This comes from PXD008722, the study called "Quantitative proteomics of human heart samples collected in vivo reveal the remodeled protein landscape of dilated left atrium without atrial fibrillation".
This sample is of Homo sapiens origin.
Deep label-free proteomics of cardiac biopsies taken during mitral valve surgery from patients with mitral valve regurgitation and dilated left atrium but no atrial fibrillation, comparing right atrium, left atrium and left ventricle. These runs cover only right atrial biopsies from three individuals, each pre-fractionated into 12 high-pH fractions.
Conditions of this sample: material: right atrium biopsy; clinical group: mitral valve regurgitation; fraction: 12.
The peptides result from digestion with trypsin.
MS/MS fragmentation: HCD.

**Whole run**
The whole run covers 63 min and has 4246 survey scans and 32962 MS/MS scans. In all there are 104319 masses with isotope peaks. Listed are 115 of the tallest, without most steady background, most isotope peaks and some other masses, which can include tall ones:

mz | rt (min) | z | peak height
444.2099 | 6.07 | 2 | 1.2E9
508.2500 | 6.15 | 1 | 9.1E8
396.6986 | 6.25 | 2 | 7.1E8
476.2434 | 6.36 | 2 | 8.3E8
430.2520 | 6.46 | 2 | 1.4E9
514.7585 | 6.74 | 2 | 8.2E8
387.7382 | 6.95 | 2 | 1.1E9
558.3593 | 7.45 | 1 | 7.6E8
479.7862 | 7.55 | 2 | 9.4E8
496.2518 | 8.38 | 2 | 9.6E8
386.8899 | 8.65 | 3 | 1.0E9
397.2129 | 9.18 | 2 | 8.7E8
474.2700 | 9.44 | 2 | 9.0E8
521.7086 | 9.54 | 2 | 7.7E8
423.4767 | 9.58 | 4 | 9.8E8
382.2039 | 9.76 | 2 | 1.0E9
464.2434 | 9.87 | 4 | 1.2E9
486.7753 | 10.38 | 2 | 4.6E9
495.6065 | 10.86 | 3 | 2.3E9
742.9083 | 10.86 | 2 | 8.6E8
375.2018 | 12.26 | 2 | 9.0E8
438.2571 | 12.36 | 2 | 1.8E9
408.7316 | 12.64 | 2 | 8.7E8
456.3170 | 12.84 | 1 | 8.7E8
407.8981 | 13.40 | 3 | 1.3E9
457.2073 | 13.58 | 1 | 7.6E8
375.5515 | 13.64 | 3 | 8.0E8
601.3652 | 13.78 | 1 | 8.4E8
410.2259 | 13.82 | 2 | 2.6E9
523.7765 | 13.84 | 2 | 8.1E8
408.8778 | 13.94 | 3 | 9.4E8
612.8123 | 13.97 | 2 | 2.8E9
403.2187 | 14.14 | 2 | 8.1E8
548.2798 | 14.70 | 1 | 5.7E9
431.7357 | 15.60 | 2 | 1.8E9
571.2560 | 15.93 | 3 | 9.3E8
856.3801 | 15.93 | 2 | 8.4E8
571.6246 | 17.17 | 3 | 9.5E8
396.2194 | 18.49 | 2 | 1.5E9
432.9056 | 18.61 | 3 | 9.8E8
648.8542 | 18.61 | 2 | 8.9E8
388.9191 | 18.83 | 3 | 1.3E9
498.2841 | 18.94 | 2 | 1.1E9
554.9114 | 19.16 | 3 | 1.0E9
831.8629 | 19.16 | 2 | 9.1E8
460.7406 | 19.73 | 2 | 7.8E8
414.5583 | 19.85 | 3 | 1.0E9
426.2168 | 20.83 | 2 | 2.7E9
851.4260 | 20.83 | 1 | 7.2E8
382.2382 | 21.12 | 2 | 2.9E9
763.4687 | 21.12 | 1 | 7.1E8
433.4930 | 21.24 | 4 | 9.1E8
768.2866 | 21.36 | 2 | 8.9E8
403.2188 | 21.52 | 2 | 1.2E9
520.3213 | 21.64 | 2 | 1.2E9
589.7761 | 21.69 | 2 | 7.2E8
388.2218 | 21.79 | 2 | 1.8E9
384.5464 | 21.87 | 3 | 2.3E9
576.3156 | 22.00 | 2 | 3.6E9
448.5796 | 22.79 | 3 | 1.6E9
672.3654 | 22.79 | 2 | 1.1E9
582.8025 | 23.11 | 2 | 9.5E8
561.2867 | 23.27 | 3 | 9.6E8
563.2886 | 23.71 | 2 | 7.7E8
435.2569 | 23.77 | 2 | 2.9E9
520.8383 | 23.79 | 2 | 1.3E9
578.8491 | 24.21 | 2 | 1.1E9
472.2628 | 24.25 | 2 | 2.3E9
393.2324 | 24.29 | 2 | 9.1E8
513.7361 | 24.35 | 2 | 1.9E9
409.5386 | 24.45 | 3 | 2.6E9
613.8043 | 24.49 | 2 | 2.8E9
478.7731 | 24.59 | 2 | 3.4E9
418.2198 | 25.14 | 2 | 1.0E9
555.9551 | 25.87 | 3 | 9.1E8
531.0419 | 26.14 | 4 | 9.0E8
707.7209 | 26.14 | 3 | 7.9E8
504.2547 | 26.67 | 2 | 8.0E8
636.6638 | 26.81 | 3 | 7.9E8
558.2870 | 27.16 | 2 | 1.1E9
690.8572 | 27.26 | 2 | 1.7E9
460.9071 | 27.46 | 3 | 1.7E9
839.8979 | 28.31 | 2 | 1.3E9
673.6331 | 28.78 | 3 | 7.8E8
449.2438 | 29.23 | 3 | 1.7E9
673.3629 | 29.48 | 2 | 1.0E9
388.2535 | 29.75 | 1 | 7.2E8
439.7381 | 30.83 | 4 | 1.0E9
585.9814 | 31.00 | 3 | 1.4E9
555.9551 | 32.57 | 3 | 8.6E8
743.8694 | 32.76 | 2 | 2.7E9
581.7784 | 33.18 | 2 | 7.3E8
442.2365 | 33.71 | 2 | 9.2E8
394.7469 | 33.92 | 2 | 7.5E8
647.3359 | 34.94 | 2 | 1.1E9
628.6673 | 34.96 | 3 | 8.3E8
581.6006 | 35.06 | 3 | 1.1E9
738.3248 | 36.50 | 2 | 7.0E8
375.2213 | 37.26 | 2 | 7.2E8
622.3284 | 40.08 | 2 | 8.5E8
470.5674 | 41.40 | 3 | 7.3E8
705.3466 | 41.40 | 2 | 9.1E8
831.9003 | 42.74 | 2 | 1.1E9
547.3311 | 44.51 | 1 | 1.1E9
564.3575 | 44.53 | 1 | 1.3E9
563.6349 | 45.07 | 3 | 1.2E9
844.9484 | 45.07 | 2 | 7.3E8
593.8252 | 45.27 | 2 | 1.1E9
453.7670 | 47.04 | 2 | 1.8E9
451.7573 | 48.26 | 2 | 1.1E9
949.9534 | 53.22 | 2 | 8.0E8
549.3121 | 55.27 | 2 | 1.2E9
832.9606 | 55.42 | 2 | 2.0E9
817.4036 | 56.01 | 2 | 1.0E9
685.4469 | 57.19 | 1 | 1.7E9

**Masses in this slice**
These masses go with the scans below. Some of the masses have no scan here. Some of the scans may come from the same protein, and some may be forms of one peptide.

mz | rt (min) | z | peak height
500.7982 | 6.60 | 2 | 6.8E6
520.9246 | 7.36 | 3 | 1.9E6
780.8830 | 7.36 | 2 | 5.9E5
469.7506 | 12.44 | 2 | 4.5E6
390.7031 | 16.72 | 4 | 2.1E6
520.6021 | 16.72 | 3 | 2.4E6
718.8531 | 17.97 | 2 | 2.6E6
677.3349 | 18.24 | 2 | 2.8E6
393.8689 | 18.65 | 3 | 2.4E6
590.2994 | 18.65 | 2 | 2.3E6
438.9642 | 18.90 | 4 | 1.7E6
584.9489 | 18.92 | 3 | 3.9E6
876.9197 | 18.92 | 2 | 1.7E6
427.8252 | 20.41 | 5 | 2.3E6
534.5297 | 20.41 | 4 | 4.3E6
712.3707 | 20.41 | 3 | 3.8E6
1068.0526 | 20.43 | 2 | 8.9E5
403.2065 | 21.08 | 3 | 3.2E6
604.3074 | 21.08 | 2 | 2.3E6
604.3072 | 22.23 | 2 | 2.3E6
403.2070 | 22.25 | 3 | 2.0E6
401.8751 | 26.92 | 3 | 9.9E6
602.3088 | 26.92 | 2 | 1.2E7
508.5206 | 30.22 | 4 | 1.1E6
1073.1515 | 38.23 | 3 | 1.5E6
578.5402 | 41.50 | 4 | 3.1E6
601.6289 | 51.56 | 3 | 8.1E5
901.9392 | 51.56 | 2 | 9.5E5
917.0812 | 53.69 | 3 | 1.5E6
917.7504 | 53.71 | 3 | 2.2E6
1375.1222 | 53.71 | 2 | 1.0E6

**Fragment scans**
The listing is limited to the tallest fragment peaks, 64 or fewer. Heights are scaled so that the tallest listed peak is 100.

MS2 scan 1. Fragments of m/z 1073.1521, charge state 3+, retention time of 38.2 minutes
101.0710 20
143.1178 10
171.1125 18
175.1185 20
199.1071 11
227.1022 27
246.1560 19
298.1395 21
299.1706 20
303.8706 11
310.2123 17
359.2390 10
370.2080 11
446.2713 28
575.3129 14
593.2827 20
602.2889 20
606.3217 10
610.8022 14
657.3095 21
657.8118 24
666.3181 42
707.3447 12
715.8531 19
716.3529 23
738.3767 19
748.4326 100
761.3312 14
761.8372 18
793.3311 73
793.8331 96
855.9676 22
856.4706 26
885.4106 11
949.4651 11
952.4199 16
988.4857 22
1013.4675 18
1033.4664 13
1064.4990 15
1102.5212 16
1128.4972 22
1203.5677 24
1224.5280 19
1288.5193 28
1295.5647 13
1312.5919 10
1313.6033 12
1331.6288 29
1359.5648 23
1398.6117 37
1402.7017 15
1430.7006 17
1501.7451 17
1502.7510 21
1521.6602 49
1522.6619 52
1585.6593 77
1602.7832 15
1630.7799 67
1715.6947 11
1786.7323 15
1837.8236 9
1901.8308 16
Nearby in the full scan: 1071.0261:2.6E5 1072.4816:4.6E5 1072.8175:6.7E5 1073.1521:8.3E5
Suggested sequence: VAQAFREGENTQVAEPEAC[Carbamidomethyl]DQM[Oxidation]YESLAR selected as M+2 - firm
Source protein: Ubiquinol-cytochrome c reductase complex assembly factor 2 (UQCC2, Q9BRT2)
Matched peaks: imm. Q = 101.0710, a2 = 143.1178, b2 = 171.1125, y1 = 175.1185, int. EP-CO = 199.1071, int. EP = 227.1022, y2 = 246.1560, int. AEP = 298.1395, b3 = 299.1706, y3 = 359.2390, b4 = 370.2080, y4 = 446.2713, y5 = 575.3129, b11-H2O++ = 593.2827, b11++ = 602.2889, b12-H2O++ = 657.3095, b12-NH3++ = 657.8118, b12++ = 666.3181, b13-NH3++ = 707.3447, b13++ = 715.8531, b13++ M+1 = 716.3529, y6 = 738.3767, y13-CH4SO++ = 761.3312, y13-CH4SO++ M+1 = 761.8372, y13++ = 793.3311, y13++ M+1 = 793.8331, y7 = 885.4106, y8-CH4SO = 949.4651, b9 = 988.4857, y8 = 1013.4675, y9-CH4SO = 1064.4990, b10 = 1102.5212, y9 = 1128.4972, b11 = 1203.5677, y10-CH4SO = 1224.5280, y10 = 1288.5193, y11-CH4SO = 1295.5647, b12 = 1331.6288, y11 = 1359.5648, a13 = 1402.7017, b13 = 1430.7006, b14 = 1501.7451, b14 M+1 = 1502.7510, y13-CH4SO = 1521.6602, y13-CH4SO M+1 = 1522.6619, y13 = 1585.6593, a15 = 1602.7832, b15 = 1630.7799

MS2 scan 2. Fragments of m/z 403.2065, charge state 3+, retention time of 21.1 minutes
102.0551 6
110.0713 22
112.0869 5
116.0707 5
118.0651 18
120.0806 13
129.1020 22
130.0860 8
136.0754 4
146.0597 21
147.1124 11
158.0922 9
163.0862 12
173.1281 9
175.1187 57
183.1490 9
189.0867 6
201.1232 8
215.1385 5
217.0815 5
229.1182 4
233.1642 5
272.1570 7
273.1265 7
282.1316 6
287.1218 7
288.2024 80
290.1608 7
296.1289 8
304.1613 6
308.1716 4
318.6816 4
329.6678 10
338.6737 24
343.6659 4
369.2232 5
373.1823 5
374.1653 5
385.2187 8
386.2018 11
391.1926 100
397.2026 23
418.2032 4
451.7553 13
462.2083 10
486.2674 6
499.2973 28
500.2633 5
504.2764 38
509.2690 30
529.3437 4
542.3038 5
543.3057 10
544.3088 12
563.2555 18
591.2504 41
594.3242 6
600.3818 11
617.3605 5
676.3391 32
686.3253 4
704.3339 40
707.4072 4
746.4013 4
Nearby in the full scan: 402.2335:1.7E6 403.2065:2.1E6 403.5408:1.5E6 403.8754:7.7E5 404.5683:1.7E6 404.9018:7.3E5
Suggested sequence: W[Trp->Kynurenin]DRELISER - good
Source protein: Hemopexin (HPX, P02790)
Matched peaks: imm. E = 102.0551, imm. R-NH3 = 112.0869, y1-NH3 = 158.0922, a1 = 163.0862, int. IS-CO = 173.1281, y1 = 175.1187, int. SE-CO = 189.0867, int. IS = 201.1232, int. SE = 217.0815, b4-H2O++ = 287.1218, b4++ = 296.1289, y2 = 304.1613, b5-H2O++ = 343.6659, y3-H2O = 373.1823, y3-NH3 = 374.1653, y3 = 391.1926, parent-H2O+++ = 397.2026, y7++ = 451.7553, b3 = 462.2083, y4-H2O = 486.2674, y8-H2O++ = 500.2633, y4 = 504.2764, y8++ = 509.2690, a4 = 563.2555, b4 = 591.2504, y5 = 617.3605, a5 = 676.3391, b5-H2O = 686.3253, b5 = 704.3339, y6 = 746.4013

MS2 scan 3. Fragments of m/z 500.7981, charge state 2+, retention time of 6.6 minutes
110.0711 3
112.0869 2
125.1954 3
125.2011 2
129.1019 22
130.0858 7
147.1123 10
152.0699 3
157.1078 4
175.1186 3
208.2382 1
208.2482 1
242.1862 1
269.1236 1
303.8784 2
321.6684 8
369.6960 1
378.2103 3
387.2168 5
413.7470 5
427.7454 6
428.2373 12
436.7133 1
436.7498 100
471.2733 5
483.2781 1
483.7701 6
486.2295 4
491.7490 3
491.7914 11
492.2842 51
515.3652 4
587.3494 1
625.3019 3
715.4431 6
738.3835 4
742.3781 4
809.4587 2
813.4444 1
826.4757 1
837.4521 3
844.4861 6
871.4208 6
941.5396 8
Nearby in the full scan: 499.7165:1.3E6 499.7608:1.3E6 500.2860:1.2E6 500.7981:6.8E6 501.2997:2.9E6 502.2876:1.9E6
Suggested sequence: REAERLVK - firm
Source protein: NADH dehydrogenase [ubiquinone] 1 beta subcomplex subunit 11, mitochondrial (NDUFB11, Q9NX14)
Matched peaks: imm. R-NH3 = 112.0869, y1-H2O = 129.1019, y1-NH3 = 130.0858, y1 = 147.1123, b2-NH3 = 269.1236, b5++ = 321.6684, b6-NH3++ = 369.6960, b6++ = 378.2103, b7++ = 427.7454, b4 = 486.2295, parent-H2O++ = 491.7914, parent-NH3++ = 492.2842, y4 = 515.3652, b5-NH3 = 625.3019, y6 = 715.4431, b6-NH3 = 738.3835, y7-H2O = 826.4757, b7-NH3 = 837.4521, y7 = 844.4861

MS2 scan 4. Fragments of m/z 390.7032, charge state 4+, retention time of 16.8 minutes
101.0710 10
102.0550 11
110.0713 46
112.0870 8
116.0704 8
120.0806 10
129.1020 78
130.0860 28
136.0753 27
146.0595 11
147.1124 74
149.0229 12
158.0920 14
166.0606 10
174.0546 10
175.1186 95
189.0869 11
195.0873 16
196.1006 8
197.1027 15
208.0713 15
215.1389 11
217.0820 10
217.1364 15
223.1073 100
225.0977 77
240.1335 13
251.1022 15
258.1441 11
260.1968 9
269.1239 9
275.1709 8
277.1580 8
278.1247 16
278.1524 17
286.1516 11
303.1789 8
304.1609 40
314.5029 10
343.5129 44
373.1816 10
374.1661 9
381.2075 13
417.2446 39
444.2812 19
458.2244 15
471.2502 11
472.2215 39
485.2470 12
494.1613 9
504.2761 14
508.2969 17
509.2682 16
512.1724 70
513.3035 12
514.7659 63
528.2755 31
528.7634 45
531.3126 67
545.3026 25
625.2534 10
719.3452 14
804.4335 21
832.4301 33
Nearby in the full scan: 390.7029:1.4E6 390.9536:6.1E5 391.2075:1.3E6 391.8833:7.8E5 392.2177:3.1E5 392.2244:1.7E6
Relative to scan 2, the neutral mass is about 352.19 Da heavier. Recurring here: scan 2's y1, y2, y4 and y8++. Moved by the same mass, divided by the ion's charge: scan 2's b4++ to 472.2215 (b7++ here).
Suggested sequence: SHKW[Trp->Kynurenin]DRELISER - good
Source protein: Hemopexin (HPX, P02790)
Matched peaks: imm. E = 102.0550, imm. H = 110.0713, imm. R-NH3 = 112.0870, y1-NH3 = 158.0920, y1 = 175.1186, y3++ = 196.1006, a2 = 197.1027, b2 = 225.0977, y2-H2O = 286.1516, y2 = 304.1609, y3-H2O = 373.1816, y3-NH3 = 374.1661, b7++ = 472.2215, y4 = 504.2761, y8++ = 509.2682, b8++ = 528.7634

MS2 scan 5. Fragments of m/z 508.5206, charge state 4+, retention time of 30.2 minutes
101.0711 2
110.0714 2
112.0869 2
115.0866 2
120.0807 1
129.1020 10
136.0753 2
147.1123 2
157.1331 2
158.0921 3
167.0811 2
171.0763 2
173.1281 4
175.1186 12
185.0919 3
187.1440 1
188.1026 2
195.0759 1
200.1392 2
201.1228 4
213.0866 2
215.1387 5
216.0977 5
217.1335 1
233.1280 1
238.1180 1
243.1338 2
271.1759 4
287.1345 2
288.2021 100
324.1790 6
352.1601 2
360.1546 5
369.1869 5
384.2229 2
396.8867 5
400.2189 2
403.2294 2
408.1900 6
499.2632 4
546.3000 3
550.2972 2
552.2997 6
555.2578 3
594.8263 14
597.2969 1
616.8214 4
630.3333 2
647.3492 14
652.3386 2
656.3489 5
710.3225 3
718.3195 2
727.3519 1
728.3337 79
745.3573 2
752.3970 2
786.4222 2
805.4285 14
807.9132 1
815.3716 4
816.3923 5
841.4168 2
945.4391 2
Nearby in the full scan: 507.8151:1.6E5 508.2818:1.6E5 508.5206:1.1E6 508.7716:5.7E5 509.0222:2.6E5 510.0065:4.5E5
Suggested sequence: NTALQSLDPSAKPSQW[Trp->Kynurenin]KR - good
Source protein: A-kinase anchor protein SPHKAP (SPHKAP, Q2M3C7)
Matched peaks: imm. Q = 101.0711, imm. R-NH3 = 112.0869, y1-NH3 = 158.0921, y1 = 175.1186, a2 = 188.1026, b2 = 216.0977, b3 = 287.1345, y10+++ = 396.8867, b4 = 400.2189, y9++ = 546.3000, y10++ = 594.8263, b6-H2O = 597.2969, y11++ = 652.3386, y13++ = 752.3970, y6 = 805.4285, y14-NH3++ = 807.9132

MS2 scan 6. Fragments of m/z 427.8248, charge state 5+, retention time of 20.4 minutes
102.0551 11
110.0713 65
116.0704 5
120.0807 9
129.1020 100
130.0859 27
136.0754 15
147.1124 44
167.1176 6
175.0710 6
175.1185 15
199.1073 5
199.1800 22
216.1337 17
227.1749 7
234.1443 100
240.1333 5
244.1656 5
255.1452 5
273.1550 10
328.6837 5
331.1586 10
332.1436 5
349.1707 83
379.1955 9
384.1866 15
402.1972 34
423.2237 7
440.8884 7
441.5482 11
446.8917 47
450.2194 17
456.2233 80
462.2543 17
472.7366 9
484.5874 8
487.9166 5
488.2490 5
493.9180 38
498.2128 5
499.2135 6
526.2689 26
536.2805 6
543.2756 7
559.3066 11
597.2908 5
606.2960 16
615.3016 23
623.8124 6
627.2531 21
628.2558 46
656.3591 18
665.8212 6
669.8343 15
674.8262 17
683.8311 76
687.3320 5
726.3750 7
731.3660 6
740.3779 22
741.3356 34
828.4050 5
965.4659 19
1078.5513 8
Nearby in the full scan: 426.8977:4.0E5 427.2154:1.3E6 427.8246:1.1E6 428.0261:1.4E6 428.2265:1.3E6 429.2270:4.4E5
Suggested sequence: GSKEPSTKEPSTHIPPLDSK - firm
Source protein: Protein phosphatase 1 regulatory subunit 1A (PPP1R1A, Q13522)
Matched peaks: imm. E = 102.0551, imm. H = 110.0713, y1-H2O = 129.1020, y1-NH3 = 130.0859, y1 = 147.1124, y2-H2O = 216.1337, y2 = 234.1443, b3-H2O = 255.1452, b3 = 273.1550, y6++ = 328.6837, y3-H2O = 331.1586, y3-NH3 = 332.1436, y3 = 349.1707, b4-H2O = 384.1866, b4 = 402.1972, int. PPLD = 423.2237, b13+++ = 456.2233, y4 = 462.2543, b9++ = 472.7366, b14+++ = 493.9180, b15+++ = 526.2689, int. PSTHI = 536.2805, int. PSTKE = 543.2756, y5 = 559.3066, b12-H2O++ = 606.2960, b12++ = 615.3016, y6 = 656.3591, b13-H2O++ = 674.8262, b13++ = 683.8311, b7 = 687.3320, b14-H2O++ = 731.3660, b14++ = 740.3779

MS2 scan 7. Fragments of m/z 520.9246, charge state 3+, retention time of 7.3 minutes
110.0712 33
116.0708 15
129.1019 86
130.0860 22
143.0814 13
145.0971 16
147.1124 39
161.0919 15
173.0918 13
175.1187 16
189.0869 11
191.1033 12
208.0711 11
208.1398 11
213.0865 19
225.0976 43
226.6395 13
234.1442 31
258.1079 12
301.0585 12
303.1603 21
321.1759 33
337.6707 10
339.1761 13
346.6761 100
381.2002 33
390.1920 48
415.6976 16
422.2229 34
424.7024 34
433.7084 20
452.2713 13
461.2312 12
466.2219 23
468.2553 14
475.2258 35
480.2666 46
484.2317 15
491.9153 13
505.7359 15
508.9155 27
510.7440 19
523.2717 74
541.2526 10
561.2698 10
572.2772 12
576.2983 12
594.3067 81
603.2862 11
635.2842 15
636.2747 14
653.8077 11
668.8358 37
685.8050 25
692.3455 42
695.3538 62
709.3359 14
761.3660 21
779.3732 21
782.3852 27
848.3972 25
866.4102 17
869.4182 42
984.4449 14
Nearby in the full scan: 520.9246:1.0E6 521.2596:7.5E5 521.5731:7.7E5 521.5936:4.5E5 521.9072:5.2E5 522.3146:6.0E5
Suggested sequence: SHRVPDSSTATTSSK - firm
Source protein: A-kinase anchor protein SPHKAP (SPHKAP, Q2M3C7)
Matched peaks: imm. H = 110.0712, y1-H2O = 129.1019, y1-NH3 = 130.0860, int. TA-CO = 145.0971, y1 = 147.1124, y3++ = 161.0919, int. TA = 173.0918, int. ST = 189.0869, b3++ = 191.1033, int. PD = 213.0865, b2 = 225.0976, y2 = 234.1442, y3 = 321.1759, b6-H2O++ = 337.6707, y7-H2O++ = 339.1761, b6++ = 346.6761, b3 = 381.2002, b7++ = 390.1920, y4 = 422.2229, b8-H2O++ = 424.7024, b8++ = 433.7084, a4 = 452.2713, int. RVPD = 468.2553, b9-H2O++ = 475.2258, b4 = 480.2666, b9++ = 484.2317, y14+++ = 491.9153, b10-H2O++ = 510.7440, y5 = 523.2717, y11++ = 541.2526, b11-H2O++ = 561.2698, y6-H2O = 576.2983, y6 = 594.3067, y13++ = 668.8358, b6 = 692.3455, y7 = 695.3538, b7-H2O = 761.3660, b7 = 779.3732, y8 = 782.3852, b8-H2O = 848.3972, b8 = 866.4102, y9 = 869.4182, y10 = 984.4449

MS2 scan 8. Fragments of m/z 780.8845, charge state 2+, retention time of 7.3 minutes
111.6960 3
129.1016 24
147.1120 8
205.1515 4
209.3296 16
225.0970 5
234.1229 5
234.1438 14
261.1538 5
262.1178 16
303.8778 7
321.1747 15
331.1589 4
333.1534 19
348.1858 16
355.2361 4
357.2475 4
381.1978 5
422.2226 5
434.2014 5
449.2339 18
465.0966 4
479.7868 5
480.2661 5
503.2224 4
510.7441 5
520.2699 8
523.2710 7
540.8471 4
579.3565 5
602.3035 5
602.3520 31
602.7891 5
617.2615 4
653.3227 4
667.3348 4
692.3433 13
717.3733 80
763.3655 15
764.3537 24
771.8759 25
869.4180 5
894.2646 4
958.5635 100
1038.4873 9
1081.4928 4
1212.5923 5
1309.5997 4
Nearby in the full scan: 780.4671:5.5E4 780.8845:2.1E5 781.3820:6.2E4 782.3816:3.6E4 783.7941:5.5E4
The same neutral mass as scan 7, at another charge and at about the same time. The peaks in common include scan 7's b4, b6, y1, y2, y3, y4, y5 and y9.
Suggested sequence: SHRVPDSSTATTSSK - firm
Source protein: A-kinase anchor protein SPHKAP (SPHKAP, Q2M3C7)
Matched peaks: y1-H2O = 129.1016, y1 = 147.1120, b2 = 225.0970, y2 = 234.1438, y3 = 321.1747, b3 = 381.1978, y4 = 422.2226, b4 = 480.2661, b10-H2O++ = 510.7441, y5 = 523.2710, b6 = 692.3433, parent-H2O++ = 771.8759, y9 = 869.4180, b10 = 1038.4873, y11 = 1081.4928, b13-H2O = 1309.5997

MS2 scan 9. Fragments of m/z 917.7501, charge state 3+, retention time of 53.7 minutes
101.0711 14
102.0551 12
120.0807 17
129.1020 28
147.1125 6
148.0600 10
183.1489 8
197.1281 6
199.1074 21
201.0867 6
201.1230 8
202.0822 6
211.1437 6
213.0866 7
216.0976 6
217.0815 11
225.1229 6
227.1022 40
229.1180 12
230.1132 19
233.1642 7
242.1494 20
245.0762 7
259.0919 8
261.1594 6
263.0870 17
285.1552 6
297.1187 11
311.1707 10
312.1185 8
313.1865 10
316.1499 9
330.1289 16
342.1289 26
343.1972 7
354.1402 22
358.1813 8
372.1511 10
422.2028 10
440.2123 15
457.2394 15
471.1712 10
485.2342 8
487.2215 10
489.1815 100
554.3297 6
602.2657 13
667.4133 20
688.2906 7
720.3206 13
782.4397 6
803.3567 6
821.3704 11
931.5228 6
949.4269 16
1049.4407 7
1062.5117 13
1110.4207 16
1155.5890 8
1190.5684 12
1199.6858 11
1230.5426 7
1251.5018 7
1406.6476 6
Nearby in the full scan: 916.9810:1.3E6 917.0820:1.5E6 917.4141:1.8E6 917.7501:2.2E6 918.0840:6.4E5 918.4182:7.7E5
Suggested sequence: EANGLPIM[Oxidation]ESNC[Carbamidomethyl]FDPSKIQLPEDE selected as M+2 - good
Source protein: NADH dehydrogenase [ubiquinone] 1 beta subcomplex subunit 11, mitochondrial (NDUFB11, Q9NX14)
Matched peaks: imm. Q = 101.0711, a1 = 102.0551, imm. F = 120.0807, y1 = 148.0600, b2 = 201.0867, y2-H2O = 245.0762, y2 = 263.0870, int. NGL = 285.1552, b3-H2O = 297.1187, int. PSK = 313.1865, int. PED = 342.1289, b4-H2O = 354.1402, int. PIM[Oxidation] = 358.1813, b4 = 372.1511, a5 = 457.2394, y4-H2O = 471.1712, b5 = 485.2342, int. PIM[Oxidation]E = 487.2215, y4 = 489.1815, int. PSKIQ = 554.3297, y5 = 602.2657, int. PSKIQL = 667.4133, y10 = 1155.5890

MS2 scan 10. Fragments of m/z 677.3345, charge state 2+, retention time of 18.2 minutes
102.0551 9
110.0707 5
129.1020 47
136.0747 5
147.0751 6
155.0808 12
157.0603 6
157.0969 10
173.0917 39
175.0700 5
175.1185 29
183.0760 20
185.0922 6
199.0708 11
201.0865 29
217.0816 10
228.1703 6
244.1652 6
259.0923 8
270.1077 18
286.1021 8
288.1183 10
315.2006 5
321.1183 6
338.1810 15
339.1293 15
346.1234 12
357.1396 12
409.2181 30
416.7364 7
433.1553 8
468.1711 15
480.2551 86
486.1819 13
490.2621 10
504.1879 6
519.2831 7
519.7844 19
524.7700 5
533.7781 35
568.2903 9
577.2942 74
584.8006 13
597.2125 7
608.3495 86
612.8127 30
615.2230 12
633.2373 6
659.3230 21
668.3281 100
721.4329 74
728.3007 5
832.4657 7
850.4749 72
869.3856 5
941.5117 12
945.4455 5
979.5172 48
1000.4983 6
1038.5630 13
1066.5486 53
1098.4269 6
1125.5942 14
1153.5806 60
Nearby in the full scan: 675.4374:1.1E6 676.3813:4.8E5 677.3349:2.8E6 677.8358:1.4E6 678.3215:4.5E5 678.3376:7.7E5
Suggested sequence: EASSEELKAAYR - firm
Source protein: DnaJ homolog subfamily C member 11 (DNAJC11, Q9NVH1)
Matched peaks: a1 = 102.0551, imm. Y = 136.0747, int. SS-CO = 147.0751, int. SS-H2O = 157.0603, a2 = 173.0917, int. SS = 175.0700, y1 = 175.1185, b2-H2O = 183.0760, int. SE-H2O = 199.0708, b2 = 201.0865, int. SE = 217.0816, int. EE = 259.0923, b3-H2O = 270.1077, b3 = 288.1183, y2 = 338.1810, int. SEE = 346.1234, b4-H2O = 357.1396, y3 = 409.2181, y7-H2O++ = 416.7364, int. SSEE = 433.1553, y4 = 480.2551, b5-H2O = 486.1819, y8++ = 490.2621, b5 = 504.1879, y9-H2O++ = 524.7700, y9++ = 533.7781, y10-H2O++ = 568.2903, y10++ = 577.2942, y5 = 608.3495, y11++ = 612.8127, b6-H2O = 615.2230, b6 = 633.2373, parent-H2O++ = 668.3281, y6 = 721.4329, b7-H2O = 728.3007, y7-H2O = 832.4657, y7 = 850.4749, b9 = 945.4455, y8 = 979.5172, y9 = 1066.5486, y10 = 1153.5806

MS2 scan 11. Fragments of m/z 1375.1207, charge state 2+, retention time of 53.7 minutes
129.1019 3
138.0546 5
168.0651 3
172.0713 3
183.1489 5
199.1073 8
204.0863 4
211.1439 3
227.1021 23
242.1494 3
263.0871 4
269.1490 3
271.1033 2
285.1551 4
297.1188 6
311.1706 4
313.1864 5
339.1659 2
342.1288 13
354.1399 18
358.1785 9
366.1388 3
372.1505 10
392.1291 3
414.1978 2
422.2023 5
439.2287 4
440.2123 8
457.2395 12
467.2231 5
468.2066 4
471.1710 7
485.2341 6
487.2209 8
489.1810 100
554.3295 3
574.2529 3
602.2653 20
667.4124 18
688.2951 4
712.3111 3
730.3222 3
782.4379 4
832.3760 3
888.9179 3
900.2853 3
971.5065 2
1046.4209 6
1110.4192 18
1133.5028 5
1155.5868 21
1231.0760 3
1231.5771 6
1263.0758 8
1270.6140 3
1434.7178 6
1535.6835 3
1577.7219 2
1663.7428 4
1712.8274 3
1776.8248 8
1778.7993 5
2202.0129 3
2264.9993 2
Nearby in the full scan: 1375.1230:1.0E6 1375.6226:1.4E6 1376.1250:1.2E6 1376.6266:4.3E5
Suggested sequence: EANGLPIM[Oxidation]ESNC[Carbamidomethyl]FDPSKIQLPEDE - firm
Source protein: NADH dehydrogenase [ubiquinone] 1 beta subcomplex subunit 11, mitochondrial (NDUFB11, Q9NX14)
Matched peaks: int. NG = 172.0713, int. LP-CO = 183.1489, int. PE-CO = 199.1073, int. LP = 211.1439, int. PE = 227.1021, int. IQ = 242.1494, y2 = 263.0871, int. NGL = 285.1551, b3-H2O = 297.1188, int. PSK = 313.1864, int. PED = 342.1288, b4-H2O = 354.1399, int. PIM[Oxidation] = 358.1785, b4 = 372.1505, y3 = 392.1291, a5 = 457.2395, b5-H2O = 467.2231, b5-NH3 = 468.2066, y4-H2O = 471.1710, b5 = 485.2341, int. PIM[Oxidation]E = 487.2209, y4 = 489.1810, int. PSKIQ = 554.3295, int. PIM[Oxidation]ES = 574.2529, y5 = 602.2653, int. PSKIQL = 667.4124, int. PIM[Oxidation]ESN = 688.2951, y6-H2O = 712.3111, y6 = 730.3222, y8 = 971.5065, y10 = 1155.5868, y11 = 1270.6140, y13 = 1577.7219, y15 = 1778.7993, y19 = 2264.9993

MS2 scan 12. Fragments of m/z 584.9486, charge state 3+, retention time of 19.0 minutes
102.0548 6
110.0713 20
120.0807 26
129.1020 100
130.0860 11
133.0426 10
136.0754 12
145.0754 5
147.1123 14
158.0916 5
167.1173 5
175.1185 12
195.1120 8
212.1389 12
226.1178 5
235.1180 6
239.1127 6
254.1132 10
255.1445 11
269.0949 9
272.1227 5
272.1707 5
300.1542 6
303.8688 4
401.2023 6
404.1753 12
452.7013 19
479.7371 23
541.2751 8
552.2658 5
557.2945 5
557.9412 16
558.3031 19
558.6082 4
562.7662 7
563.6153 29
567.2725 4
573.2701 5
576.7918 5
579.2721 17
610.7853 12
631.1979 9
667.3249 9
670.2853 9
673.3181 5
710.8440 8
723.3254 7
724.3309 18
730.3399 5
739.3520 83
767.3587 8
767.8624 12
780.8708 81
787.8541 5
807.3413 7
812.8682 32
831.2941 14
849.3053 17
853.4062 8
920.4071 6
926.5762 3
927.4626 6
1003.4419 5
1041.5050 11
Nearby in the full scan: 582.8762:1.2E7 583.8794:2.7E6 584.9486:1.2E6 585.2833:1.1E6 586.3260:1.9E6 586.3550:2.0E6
Suggested sequence: KM[Oxidation]GSIFDREDQASPR - firm
Source protein: Smoothelin (SMTN, P53814)
Matched peaks: imm. E = 102.0548, imm. F = 120.0807, y1-NH3 = 158.0916, y1 = 175.1185, b2-CH4SO = 212.1389, y2-NH3 = 255.1445, y2 = 272.1707, y8++ = 479.7371, y5-NH3 = 541.2751, y5 = 558.3031, parent-CH4SO+++ = 563.6153, parent-NH3+++ = 579.2721, y10++ = 610.7853, y11++ = 667.3249, y6 = 673.3181, y12++ = 710.8440, y13-H2O++ = 730.3399, y13++ = 739.3520, y14-CH4SO++ = 780.8708, y14++ = 812.8682

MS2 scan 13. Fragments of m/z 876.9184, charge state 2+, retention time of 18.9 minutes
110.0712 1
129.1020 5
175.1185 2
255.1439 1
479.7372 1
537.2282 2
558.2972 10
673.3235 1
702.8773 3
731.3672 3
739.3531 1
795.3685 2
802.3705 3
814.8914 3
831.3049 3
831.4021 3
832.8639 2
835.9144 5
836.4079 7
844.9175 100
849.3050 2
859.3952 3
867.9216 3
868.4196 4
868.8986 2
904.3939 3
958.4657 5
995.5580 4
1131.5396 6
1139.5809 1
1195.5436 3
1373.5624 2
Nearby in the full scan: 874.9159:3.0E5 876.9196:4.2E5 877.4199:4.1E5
Same neutral mass as scan 12, at another charge and at about the same time. Shared peaks include scan 12's y1, y5, y6, y8++ and y13++.
Suggested sequence: KM[Oxidation]GSIFDREDQASPR - good
Source protein: Smoothelin (SMTN, P53814)
Matched peaks: y1 = 175.1185, y2-NH3 = 255.1439, y8++ = 479.7372, y5 = 558.2972, y6 = 673.3235, b7-CH4SO = 731.3672, y13++ = 739.3531, b7 = 795.3685, y7 = 802.3705, parent-CH4SO++ = 844.9175, y8 = 958.4657, b10-CH4SO = 1131.5396, b10 = 1195.5436

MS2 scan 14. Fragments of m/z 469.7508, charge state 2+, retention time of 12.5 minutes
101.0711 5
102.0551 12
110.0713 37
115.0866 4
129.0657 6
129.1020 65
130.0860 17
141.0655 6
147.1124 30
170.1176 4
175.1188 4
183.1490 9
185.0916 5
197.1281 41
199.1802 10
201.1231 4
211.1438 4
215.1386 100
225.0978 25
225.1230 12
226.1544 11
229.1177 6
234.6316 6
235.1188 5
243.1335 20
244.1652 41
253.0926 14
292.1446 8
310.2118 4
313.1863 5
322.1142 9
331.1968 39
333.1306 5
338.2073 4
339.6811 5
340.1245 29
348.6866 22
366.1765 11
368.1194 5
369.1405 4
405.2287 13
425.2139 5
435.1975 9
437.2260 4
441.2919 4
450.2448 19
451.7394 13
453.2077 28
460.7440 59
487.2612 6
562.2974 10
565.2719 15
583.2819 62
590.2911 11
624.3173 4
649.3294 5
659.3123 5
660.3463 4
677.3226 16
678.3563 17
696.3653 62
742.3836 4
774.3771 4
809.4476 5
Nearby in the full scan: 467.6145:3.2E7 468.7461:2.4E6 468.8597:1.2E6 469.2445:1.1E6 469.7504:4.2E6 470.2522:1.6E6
Suggested sequence: ELIDHSPK - firm
Source protein: NADH dehydrogenase [ubiquinone] 1 beta subcomplex subunit 5, mitochondrial (NDUFB5, O43674)
Matched peaks: a1 = 102.0551, imm. H = 110.0713, y1-H2O = 129.1020, y1-NH3 = 130.0860, y1 = 147.1124, int. SP = 185.0916, int. ID-CO = 201.1231, a2 = 215.1386, int. HS = 225.0978, b2-H2O = 225.1230, y2-H2O = 226.1544, int. ID = 229.1177, y4++ = 234.6316, b2 = 243.1335, y2 = 244.1652, int. DH = 253.0926, y5++ = 292.1446, y3-H2O = 313.1863, int. DHS-H2O = 322.1142, y3 = 331.1968, b3-H2O = 338.2073, y6-H2O++ = 339.6811, int. DHS = 340.1245, y6++ = 348.6866, int. IDH = 366.1765, y7++ = 405.2287, y4-H2O = 450.2448, int. IDHS = 453.2077, parent-H2O++ = 460.7440, y5-H2O = 565.2719, y5 = 583.2819, b5-H2O = 590.2911, b6-H2O = 677.3226, y6-H2O = 678.3563, y6 = 696.3653, b7-H2O = 774.3771, y7 = 809.4476

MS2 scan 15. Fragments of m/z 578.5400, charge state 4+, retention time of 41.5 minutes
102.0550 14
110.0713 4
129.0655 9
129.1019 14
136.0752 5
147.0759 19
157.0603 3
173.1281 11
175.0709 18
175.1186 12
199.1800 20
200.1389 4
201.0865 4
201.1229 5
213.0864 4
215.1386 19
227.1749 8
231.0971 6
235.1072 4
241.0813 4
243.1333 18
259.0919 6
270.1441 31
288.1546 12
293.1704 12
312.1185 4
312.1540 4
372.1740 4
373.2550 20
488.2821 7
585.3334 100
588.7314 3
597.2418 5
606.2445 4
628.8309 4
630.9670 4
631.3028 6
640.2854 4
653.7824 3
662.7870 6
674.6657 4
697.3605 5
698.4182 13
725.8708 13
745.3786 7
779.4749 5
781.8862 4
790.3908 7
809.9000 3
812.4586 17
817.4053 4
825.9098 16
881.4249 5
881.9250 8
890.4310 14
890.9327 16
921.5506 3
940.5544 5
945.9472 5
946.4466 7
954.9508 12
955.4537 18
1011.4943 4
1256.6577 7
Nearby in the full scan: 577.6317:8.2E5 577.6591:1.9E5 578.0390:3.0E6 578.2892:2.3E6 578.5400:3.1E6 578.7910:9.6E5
Suggested sequence: SSLLEEAEGHSNDKNIPDVVR selected as M+2 - firm
Source protein: A-kinase anchor protein SPHKAP (SPHKAP, Q2M3C7)
Matched peaks: imm. E = 102.0550, imm. H = 110.0713, a2 = 147.0759, b2-H2O = 157.0603, int. SL-CO = 173.1281, b2 = 175.0709, y1 = 175.1186, int. LL-CO = 199.1800, int. EA = 201.0865, int. SL = 201.1229, int. PD = 213.0864, int. LE-CO = 215.1386, int. LL = 227.1749, int. EE-CO = 231.0971, int. EE-H2O = 241.0813, int. LE = 243.1333, int. EE = 259.0919, b3-H2O = 270.1441, b3 = 288.1546, y5++ = 293.1704, int. PDV = 312.1540, int. LEE = 372.1740, y3 = 373.2550, y4 = 488.2821, y5 = 585.3334, y11++ = 628.8309, y18+++ = 674.6657, y12++ = 697.3605, y6 = 698.4182, y13++ = 725.8708, y14-NH3++ = 781.8862, y14++ = 790.3908, y7 = 812.4586, y15-NH3++ = 817.4053, y15++ = 825.9098, y16-H2O++ = 881.4249, y16-NH3++ = 881.9250, y16++ = 890.4310, y16++ M+1 = 890.9327, y8 = 940.5544, y17-H2O++ = 945.9472, y17-NH3++ = 946.4466, y17++ = 954.9508, y17++ M+1 = 955.4537, y18++ = 1011.4943, y11 = 1256.6577

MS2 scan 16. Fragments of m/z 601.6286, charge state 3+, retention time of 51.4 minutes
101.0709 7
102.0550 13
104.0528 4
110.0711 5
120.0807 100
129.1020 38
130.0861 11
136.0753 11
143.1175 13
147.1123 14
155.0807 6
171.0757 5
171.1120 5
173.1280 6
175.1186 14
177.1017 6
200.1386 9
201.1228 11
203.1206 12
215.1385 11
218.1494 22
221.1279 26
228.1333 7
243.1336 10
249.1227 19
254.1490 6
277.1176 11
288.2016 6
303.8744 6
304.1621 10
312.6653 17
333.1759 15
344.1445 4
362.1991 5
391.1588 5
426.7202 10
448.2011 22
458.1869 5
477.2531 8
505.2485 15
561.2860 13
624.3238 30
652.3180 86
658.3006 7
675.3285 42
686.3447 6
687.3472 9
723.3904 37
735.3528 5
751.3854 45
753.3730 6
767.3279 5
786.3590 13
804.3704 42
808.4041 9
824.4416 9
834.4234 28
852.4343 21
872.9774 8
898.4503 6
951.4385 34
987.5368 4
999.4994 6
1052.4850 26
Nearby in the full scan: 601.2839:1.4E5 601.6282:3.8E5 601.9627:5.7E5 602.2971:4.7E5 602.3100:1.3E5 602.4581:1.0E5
Suggested sequence: SRGFGFVTFENIDDAK - firm
Source protein: Cold-inducible RNA-binding protein (CIRBP, Q14011)
Matched peaks: imm. E = 102.0550, imm. F = 120.0807, y1-H2O = 129.1020, y1-NH3 = 130.0861, y1 = 147.1123, y2-H2O = 200.1386, y2-NH3 = 201.1228, y2 = 218.1494, int. TF-CO = 221.1279, int. NI = 228.1333, int. TF = 249.1227, int. FE = 277.1176, int. GFV = 304.1621, y3 = 333.1759, int. IDD = 344.1445, int. FEN = 391.1588, b8++ = 426.7202, y4 = 448.2011, int. NIDD = 458.1869, a5 = 477.2531, b5 = 505.2485, y5 = 561.2860, a6 = 624.3238, b6 = 652.3180, y6-NH3 = 658.3006, y6 = 675.3285, a7 = 723.3904, b7 = 751.3854, y7-H2O = 786.3590, y7 = 804.3704, a8 = 824.4416, b8-H2O = 834.4234, b8 = 852.4343, y8 = 951.4385, b9 = 999.4994, y9 = 1052.4850

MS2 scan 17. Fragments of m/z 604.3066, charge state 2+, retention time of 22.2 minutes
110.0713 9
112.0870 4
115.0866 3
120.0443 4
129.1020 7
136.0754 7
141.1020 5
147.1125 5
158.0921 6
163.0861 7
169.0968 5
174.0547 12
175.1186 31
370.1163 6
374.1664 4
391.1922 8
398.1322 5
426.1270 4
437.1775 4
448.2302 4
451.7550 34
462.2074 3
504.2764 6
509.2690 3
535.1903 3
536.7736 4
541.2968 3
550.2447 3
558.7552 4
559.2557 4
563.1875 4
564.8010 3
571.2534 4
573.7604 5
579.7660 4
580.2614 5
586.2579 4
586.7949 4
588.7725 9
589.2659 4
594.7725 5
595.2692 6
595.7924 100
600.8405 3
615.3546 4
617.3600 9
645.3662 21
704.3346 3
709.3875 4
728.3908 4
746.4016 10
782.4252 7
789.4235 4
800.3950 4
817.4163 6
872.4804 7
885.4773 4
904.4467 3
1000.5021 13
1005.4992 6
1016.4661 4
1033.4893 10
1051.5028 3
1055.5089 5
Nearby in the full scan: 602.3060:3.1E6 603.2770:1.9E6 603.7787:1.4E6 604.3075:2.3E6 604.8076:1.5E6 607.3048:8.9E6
The same neutral mass as scan 2, in a different charge state. The peaks in common include scan 2's b5, y1, y3, y4, y5, y6, y7++ and y8++.
Suggested sequence: W[Trp->Kynurenin]DRELISER - good
Source protein: Hemopexin (HPX, P02790)
Matched peaks: imm. R-NH3 = 112.0870, y1-NH3 = 158.0921, a1 = 163.0861, y1 = 175.1186, y3-NH3 = 374.1664, y3 = 391.1922, y7++ = 451.7550, b3 = 462.2074, y4 = 504.2764, y8++ = 509.2690, parent-NH3++ = 595.7924, y5 = 617.3600, b5 = 704.3346, y6-H2O = 728.3908, y6 = 746.4016, a6 = 789.4235, b6-NH3 = 800.3950, b6 = 817.4163, y7-NH3 = 885.4773, b7 = 904.4467, y8-NH3 = 1000.5021, a8 = 1005.4992, b8-NH3 = 1016.4661, b8 = 1033.4893

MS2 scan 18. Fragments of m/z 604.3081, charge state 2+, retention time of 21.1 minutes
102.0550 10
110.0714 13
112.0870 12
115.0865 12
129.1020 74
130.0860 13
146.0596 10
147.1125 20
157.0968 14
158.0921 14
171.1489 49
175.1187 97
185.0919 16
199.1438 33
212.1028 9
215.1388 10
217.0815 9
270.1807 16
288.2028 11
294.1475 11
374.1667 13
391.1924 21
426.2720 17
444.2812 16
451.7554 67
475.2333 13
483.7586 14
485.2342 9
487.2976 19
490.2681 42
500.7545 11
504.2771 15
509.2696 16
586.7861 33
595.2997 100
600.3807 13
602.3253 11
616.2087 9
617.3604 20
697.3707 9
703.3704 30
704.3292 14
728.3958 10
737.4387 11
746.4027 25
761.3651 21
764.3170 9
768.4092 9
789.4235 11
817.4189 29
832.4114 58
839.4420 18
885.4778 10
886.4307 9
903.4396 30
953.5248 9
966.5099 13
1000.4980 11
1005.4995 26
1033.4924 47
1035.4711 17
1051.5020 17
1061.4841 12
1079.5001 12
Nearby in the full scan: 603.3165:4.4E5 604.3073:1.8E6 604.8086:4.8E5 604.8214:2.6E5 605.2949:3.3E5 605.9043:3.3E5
Same precursor as scan 17. Recurring here: scan 17's b8, y1, y3, y4, y5, y6, y7++ and y8++.
Suggested sequence: W[Trp->Kynurenin]DRELISER - good
Source protein: Hemopexin (HPX, P02790)
Matched peaks: imm. E = 102.0550, imm. R-NH3 = 112.0870, y1-NH3 = 158.0921, y1 = 175.1187, y3-NH3 = 374.1667, y3 = 391.1924, y7++ = 451.7554, y8-NH3++ = 500.7545, y4 = 504.2771, y8++ = 509.2696, parent-H2O++ = 595.2997, y5 = 617.3604, b5 = 704.3292, y6-H2O = 728.3958, y6 = 746.4027, a6 = 789.4235, b6 = 817.4189, y7-NH3 = 885.4778, y8-NH3 = 1000.4980, a8 = 1005.4995, b8 = 1033.4924

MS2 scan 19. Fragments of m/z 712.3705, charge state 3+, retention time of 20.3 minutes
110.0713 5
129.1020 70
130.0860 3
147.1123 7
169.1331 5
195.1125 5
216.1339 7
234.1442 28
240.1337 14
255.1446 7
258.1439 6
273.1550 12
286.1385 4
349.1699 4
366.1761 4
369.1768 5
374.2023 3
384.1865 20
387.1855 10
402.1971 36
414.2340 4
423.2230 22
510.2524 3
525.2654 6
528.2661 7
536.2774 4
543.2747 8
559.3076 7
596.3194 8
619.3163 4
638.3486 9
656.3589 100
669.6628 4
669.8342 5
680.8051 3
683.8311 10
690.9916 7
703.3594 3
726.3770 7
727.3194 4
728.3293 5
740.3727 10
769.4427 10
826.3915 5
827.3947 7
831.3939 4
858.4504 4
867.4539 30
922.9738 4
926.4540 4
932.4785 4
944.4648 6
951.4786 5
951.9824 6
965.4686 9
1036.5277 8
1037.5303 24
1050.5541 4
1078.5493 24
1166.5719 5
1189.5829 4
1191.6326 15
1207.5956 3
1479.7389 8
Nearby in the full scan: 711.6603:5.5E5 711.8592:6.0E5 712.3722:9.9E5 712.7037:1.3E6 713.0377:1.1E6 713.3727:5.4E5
The same neutral mass as scan 6, in a different charge state and at about the same time. The peaks in common include scan 6's b4, b13++, b14++, y1, y2, y3, y5 and y6.
Suggested sequence: GSKEPSTKEPSTHIPPLDSK - good
Source protein: Protein phosphatase 1 regulatory subunit 1A (PPP1R1A, Q13522)
Matched peaks: imm. H = 110.0713, y1-H2O = 129.1020, y1-NH3 = 130.0860, y1 = 147.1123, int. PP = 195.1125, y2-H2O = 216.1339, y2 = 234.1442, int. KE-H2O = 240.1337, b3-H2O = 255.1446, int. KE = 258.1439, b3 = 273.1550, int. PST = 286.1385, y3 = 349.1699, a4 = 374.2023, b4-H2O = 384.1865, b4 = 402.1971, int. PSTK = 414.2340, int. PPLD = 423.2230, int. PPLDS = 510.2524, int. PSTHI = 536.2774, int. PSTKE = 543.2747, y5 = 559.3076, y11++ = 596.3194, y6-H2O = 638.3486, y6 = 656.3589, b13++ = 683.8311, b14++ = 740.3727, y7 = 769.4427, y16-H2O++ = 858.4504, y16++ = 867.4539, y17-H2O++ = 922.9738, b9-H2O = 926.4540, b9 = 944.4648, b18++ = 951.4786, b18++ M+1 = 951.9824, y11 = 1191.6326, b14 = 1479.7389

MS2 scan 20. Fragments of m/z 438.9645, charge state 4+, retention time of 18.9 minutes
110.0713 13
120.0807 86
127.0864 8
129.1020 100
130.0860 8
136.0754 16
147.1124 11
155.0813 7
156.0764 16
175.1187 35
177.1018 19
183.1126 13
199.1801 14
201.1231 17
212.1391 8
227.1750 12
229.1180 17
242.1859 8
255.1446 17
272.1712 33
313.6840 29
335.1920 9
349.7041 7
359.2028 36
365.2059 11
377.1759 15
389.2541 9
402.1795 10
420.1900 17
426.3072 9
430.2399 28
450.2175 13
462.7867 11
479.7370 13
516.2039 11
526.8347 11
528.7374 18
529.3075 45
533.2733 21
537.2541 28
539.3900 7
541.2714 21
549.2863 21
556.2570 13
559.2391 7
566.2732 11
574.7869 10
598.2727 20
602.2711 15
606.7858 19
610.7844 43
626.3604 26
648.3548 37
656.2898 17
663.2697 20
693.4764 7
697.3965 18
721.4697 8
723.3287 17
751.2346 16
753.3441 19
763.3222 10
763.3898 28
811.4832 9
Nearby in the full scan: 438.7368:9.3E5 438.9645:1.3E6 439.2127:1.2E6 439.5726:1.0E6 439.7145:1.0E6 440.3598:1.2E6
Same neutral mass as scan 12, in a different charge state and at about the same time. The peaks in common include that scan's y1, y2, y8++ and y10++.
Suggested sequence: KM[Oxidation]GSIFDREDQASPR - firm
Source protein: Smoothelin (SMTN, P53814)
Matched peaks: imm. F = 120.0807, y1 = 175.1187, b2-CH4SO = 212.1391, y2-NH3 = 255.1446, y2 = 272.1712, y3 = 359.2028, b4-H2O = 402.1795, b4 = 420.1900, y4 = 430.2399, y8++ = 479.7370, int. DRED = 516.2039, y9-NH3++ = 528.7374, b5 = 533.2733, y9++ = 537.2541, y5-NH3 = 541.2714, b10++ = 598.2727, y10-NH3++ = 602.2711, y10++ = 610.7844

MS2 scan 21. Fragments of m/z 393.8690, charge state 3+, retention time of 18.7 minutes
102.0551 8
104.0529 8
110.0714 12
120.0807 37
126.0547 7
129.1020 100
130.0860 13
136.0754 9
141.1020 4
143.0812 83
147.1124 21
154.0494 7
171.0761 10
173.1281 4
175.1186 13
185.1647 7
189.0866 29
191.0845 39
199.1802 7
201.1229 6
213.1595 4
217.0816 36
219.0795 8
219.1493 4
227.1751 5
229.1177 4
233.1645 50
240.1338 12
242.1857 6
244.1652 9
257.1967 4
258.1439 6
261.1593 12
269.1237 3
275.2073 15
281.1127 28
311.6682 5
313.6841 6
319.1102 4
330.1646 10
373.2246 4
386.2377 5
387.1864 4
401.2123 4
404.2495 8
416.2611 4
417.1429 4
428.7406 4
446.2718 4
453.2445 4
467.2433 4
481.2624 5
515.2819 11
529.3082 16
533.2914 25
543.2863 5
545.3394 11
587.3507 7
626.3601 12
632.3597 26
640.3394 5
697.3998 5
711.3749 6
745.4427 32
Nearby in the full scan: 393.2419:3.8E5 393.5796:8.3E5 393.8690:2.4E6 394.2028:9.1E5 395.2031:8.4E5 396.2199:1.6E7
Suggested sequence: SMSELVEEKK - firm
Source protein: a variant or close relative of A-kinase anchor protein SPHKAP (SPHKAP, Q2M3C7)
Matched peaks: imm. E = 102.0551, imm. M = 104.0529, y1-H2O = 129.1020, y1-NH3 = 130.0860, y1 = 147.1124, a2 = 191.0845, b2 = 219.0795, y2-H2O = 257.1967, y4-H2O++ = 258.1439, y2 = 275.2073, int. SEL = 330.1646, y6++ = 373.2246, y3-H2O = 386.2377, int. EEK = 387.1864, y3 = 404.2495, b4-H2O = 417.1429, y7-H2O++ = 428.7406, y8++ = 481.2624, y4-H2O = 515.2819, y4 = 533.2914, y5 = 632.3597, y6 = 745.4427

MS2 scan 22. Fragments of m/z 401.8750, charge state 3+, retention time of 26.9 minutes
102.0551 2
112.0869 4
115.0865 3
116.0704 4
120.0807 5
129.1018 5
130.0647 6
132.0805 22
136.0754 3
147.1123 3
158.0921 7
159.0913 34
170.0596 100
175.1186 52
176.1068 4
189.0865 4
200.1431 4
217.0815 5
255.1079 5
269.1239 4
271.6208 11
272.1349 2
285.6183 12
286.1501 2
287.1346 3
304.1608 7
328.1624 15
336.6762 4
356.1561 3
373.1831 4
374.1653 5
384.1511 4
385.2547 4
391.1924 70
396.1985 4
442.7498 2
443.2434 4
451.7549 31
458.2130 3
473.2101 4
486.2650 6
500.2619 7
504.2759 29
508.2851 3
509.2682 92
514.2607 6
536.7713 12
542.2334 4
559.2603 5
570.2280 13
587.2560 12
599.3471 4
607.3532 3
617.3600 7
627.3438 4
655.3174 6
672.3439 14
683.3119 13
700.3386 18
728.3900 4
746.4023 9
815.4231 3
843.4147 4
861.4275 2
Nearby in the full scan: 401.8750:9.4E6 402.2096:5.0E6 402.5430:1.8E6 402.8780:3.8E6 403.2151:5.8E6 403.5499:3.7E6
Against scan 2, the neutral mass is about 3.99 Da lighter. The peaks in common include that scan's y1, y2, y3, y4, y5, y6, y7++ and y8++. Moved by the same mass: scan 2's b3 to 458.2130, b4 to 587.2560, b5 to 700.3386.
Suggested sequence: WDRELISER - firm
Source protein: Hemopexin (HPX, P02790)
Matched peaks: imm. E = 102.0551, imm. R-NH3 = 112.0869, y1-NH3 = 158.0921, imm. W = 159.0913, y1 = 175.1186, int. SE-CO = 189.0865, int. SE = 217.0815, int. DR = 272.1349, b4-NH3++ = 285.6183, y2-H2O = 286.1501, y2-NH3 = 287.1346, y2 = 304.1608, y3-H2O = 373.1831, y3-NH3 = 374.1653, y3 = 391.1924, parent-NH3+++ = 396.1985, y7-H2O++ = 442.7498, y7-NH3++ = 443.2434, y7++ = 451.7549, b3 = 458.2130, y4-H2O = 486.2650, y8-H2O++ = 500.2619, y4 = 504.2759, y8++ = 509.2682, int. DREL = 514.2607, a4 = 559.2603, b4-NH3 = 570.2280, b4 = 587.2560, y5-H2O = 599.3471, y5 = 617.3600, a5 = 672.3439, b5-NH3 = 683.3119, b5 = 700.3386, y6-H2O = 728.3900, y6 = 746.4023

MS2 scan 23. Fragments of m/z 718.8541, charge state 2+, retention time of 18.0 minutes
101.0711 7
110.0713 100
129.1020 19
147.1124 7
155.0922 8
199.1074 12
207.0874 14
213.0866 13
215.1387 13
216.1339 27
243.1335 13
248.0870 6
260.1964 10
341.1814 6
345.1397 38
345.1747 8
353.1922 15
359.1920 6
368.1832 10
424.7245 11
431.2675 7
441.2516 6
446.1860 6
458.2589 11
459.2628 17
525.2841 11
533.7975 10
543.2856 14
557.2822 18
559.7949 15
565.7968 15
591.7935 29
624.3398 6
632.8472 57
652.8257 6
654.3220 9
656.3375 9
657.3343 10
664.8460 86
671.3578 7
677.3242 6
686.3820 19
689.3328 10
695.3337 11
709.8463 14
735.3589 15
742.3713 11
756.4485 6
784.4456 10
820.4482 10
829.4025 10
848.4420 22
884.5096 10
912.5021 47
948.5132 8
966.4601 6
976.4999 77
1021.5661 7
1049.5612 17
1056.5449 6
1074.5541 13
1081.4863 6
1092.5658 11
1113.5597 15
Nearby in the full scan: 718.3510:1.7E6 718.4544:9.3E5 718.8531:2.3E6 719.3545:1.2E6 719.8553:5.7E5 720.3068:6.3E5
Compared with scan 14, the neutral mass is about 498.21 Da heavier. The peaks in common include that scan's b2. Shifted by that mass: scan 14's y2 to 742.3713 (y7 here), y3 to 829.4025 (y8 here), y5 to 1081.4863 (y10 here).
Suggested sequence: ELIDHSPKATPDN - firm
Source protein: NADH dehydrogenase [ubiquinone] 1 beta subcomplex subunit 5, mitochondrial (NDUFB5, O43674)
Matched peaks: imm. H = 110.0713, a2 = 215.1387, b2 = 243.1335, y2 = 248.0870, y3 = 345.1397, y4 = 446.1860, b12++ = 652.8257, b6-H2O = 677.3242, b6 = 695.3337, parent-H2O++ = 709.8463, y7 = 742.3713, y8 = 829.4025, y9 = 966.4601, b10-H2O = 1074.5541, y10 = 1081.4863, b10 = 1092.5658

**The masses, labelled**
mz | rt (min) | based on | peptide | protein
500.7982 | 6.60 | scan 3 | REAERLVK | NDUFB11
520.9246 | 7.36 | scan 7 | SHRVPDSSTATTSSK | SPHKAP
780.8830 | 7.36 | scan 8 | SHRVPDSSTATTSSK | SPHKAP
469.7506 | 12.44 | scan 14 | ELIDHSPK | NDUFB5
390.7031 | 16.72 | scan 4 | SHKW[Trp->Kynurenin]DRELISER | HPX
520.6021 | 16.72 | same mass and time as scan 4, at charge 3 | SHKW[Trp->Kynurenin]DRELISER | HPX
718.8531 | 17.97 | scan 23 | ELIDHSPKATPDN | NDUFB5
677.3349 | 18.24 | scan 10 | EASSEELKAAYR | DNAJC11
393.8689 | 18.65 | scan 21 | SMSELVEEKK | a variant or close relative of SPHKAP
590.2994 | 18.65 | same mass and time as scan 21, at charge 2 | SMSELVEEKK | a variant or close relative of SPHKAP
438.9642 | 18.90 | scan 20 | KM[Oxidation]GSIFDREDQASPR | SMTN
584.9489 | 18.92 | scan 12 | KM[Oxidation]GSIFDREDQASPR | SMTN
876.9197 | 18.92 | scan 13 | KM[Oxidation]GSIFDREDQASPR | SMTN
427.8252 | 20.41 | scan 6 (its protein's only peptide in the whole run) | GSKEPSTKEPSTHIPPLDSK | PPP1R1A (rests on one peptide)
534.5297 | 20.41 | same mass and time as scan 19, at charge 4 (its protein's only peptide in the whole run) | GSKEPSTKEPSTHIPPLDSK | PPP1R1A (rests on one peptide)
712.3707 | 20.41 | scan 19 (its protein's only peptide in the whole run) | GSKEPSTKEPSTHIPPLDSK | PPP1R1A (rests on one peptide)
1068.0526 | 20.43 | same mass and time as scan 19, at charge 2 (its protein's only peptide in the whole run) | GSKEPSTKEPSTHIPPLDSK | PPP1R1A (rests on one peptide)
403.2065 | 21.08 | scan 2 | W[Trp->Kynurenin]DRELISER | HPX
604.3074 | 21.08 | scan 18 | W[Trp->Kynurenin]DRELISER | HPX
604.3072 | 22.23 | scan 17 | W[Trp->Kynurenin]DRELISER | HPX
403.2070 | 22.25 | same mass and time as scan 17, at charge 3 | W[Trp->Kynurenin]DRELISER | HPX
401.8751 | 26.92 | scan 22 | WDRELISER | HPX
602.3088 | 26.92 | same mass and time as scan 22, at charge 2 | WDRELISER | HPX
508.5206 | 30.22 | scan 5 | NTALQSLDPSAKPSQW[Trp->Kynurenin]KR | SPHKAP
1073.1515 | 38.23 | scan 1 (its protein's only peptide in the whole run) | VAQAFREGENTQVAEPEAC[Carbamidomethyl]DQM[Oxidation]YESLAR selected as M+2 | UQCC2 (rests on one peptide)
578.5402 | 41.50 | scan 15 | SSLLEEAEGHSNDKNIPDVVR selected as M+2 | SPHKAP
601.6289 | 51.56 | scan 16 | SRGFGFVTFENIDDAK | CIRBP
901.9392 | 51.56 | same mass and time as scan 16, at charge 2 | SRGFGFVTFENIDDAK | CIRBP
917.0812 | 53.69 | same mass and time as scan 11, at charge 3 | EANGLPIM[Oxidation]ESNC[Carbamidomethyl]FDPSKIQLPEDE | NDUFB11
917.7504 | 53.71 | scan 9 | EANGLPIM[Oxidation]ESNC[Carbamidomethyl]FDPSKIQLPEDE selected as M+2 | NDUFB11
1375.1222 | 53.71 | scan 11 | EANGLPIM[Oxidation]ESNC[Carbamidomethyl]FDPSKIQLPEDE | NDUFB11

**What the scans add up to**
- Scans 2, 4, 17, 18 and 22: 2 peptides of Hemopexin (HPX, P02790). These scans cover residues 78-89 of its 462 residues.
- Scans 3, 9 and 11: 2 peptides of NADH dehydrogenase [ubiquinone] 1 beta subcomplex subunit 11, mitochondrial (NDUFB11, Q9NX14). These scans cover residues 120-127 and 130-153 of its 153 residues.
- Scans 5, 7, 8, 15 and 21: 4 peptides of A-kinase anchor protein SPHKAP (SPHKAP, Q2M3C7) or of its close relatives.
- Scans 14 and 23: 2 peptides of NADH dehydrogenase [ubiquinone] 1 beta subcomplex subunit 5, mitochondrial (NDUFB5, O43674). These scans cover residues 177-189 of its 189 residues.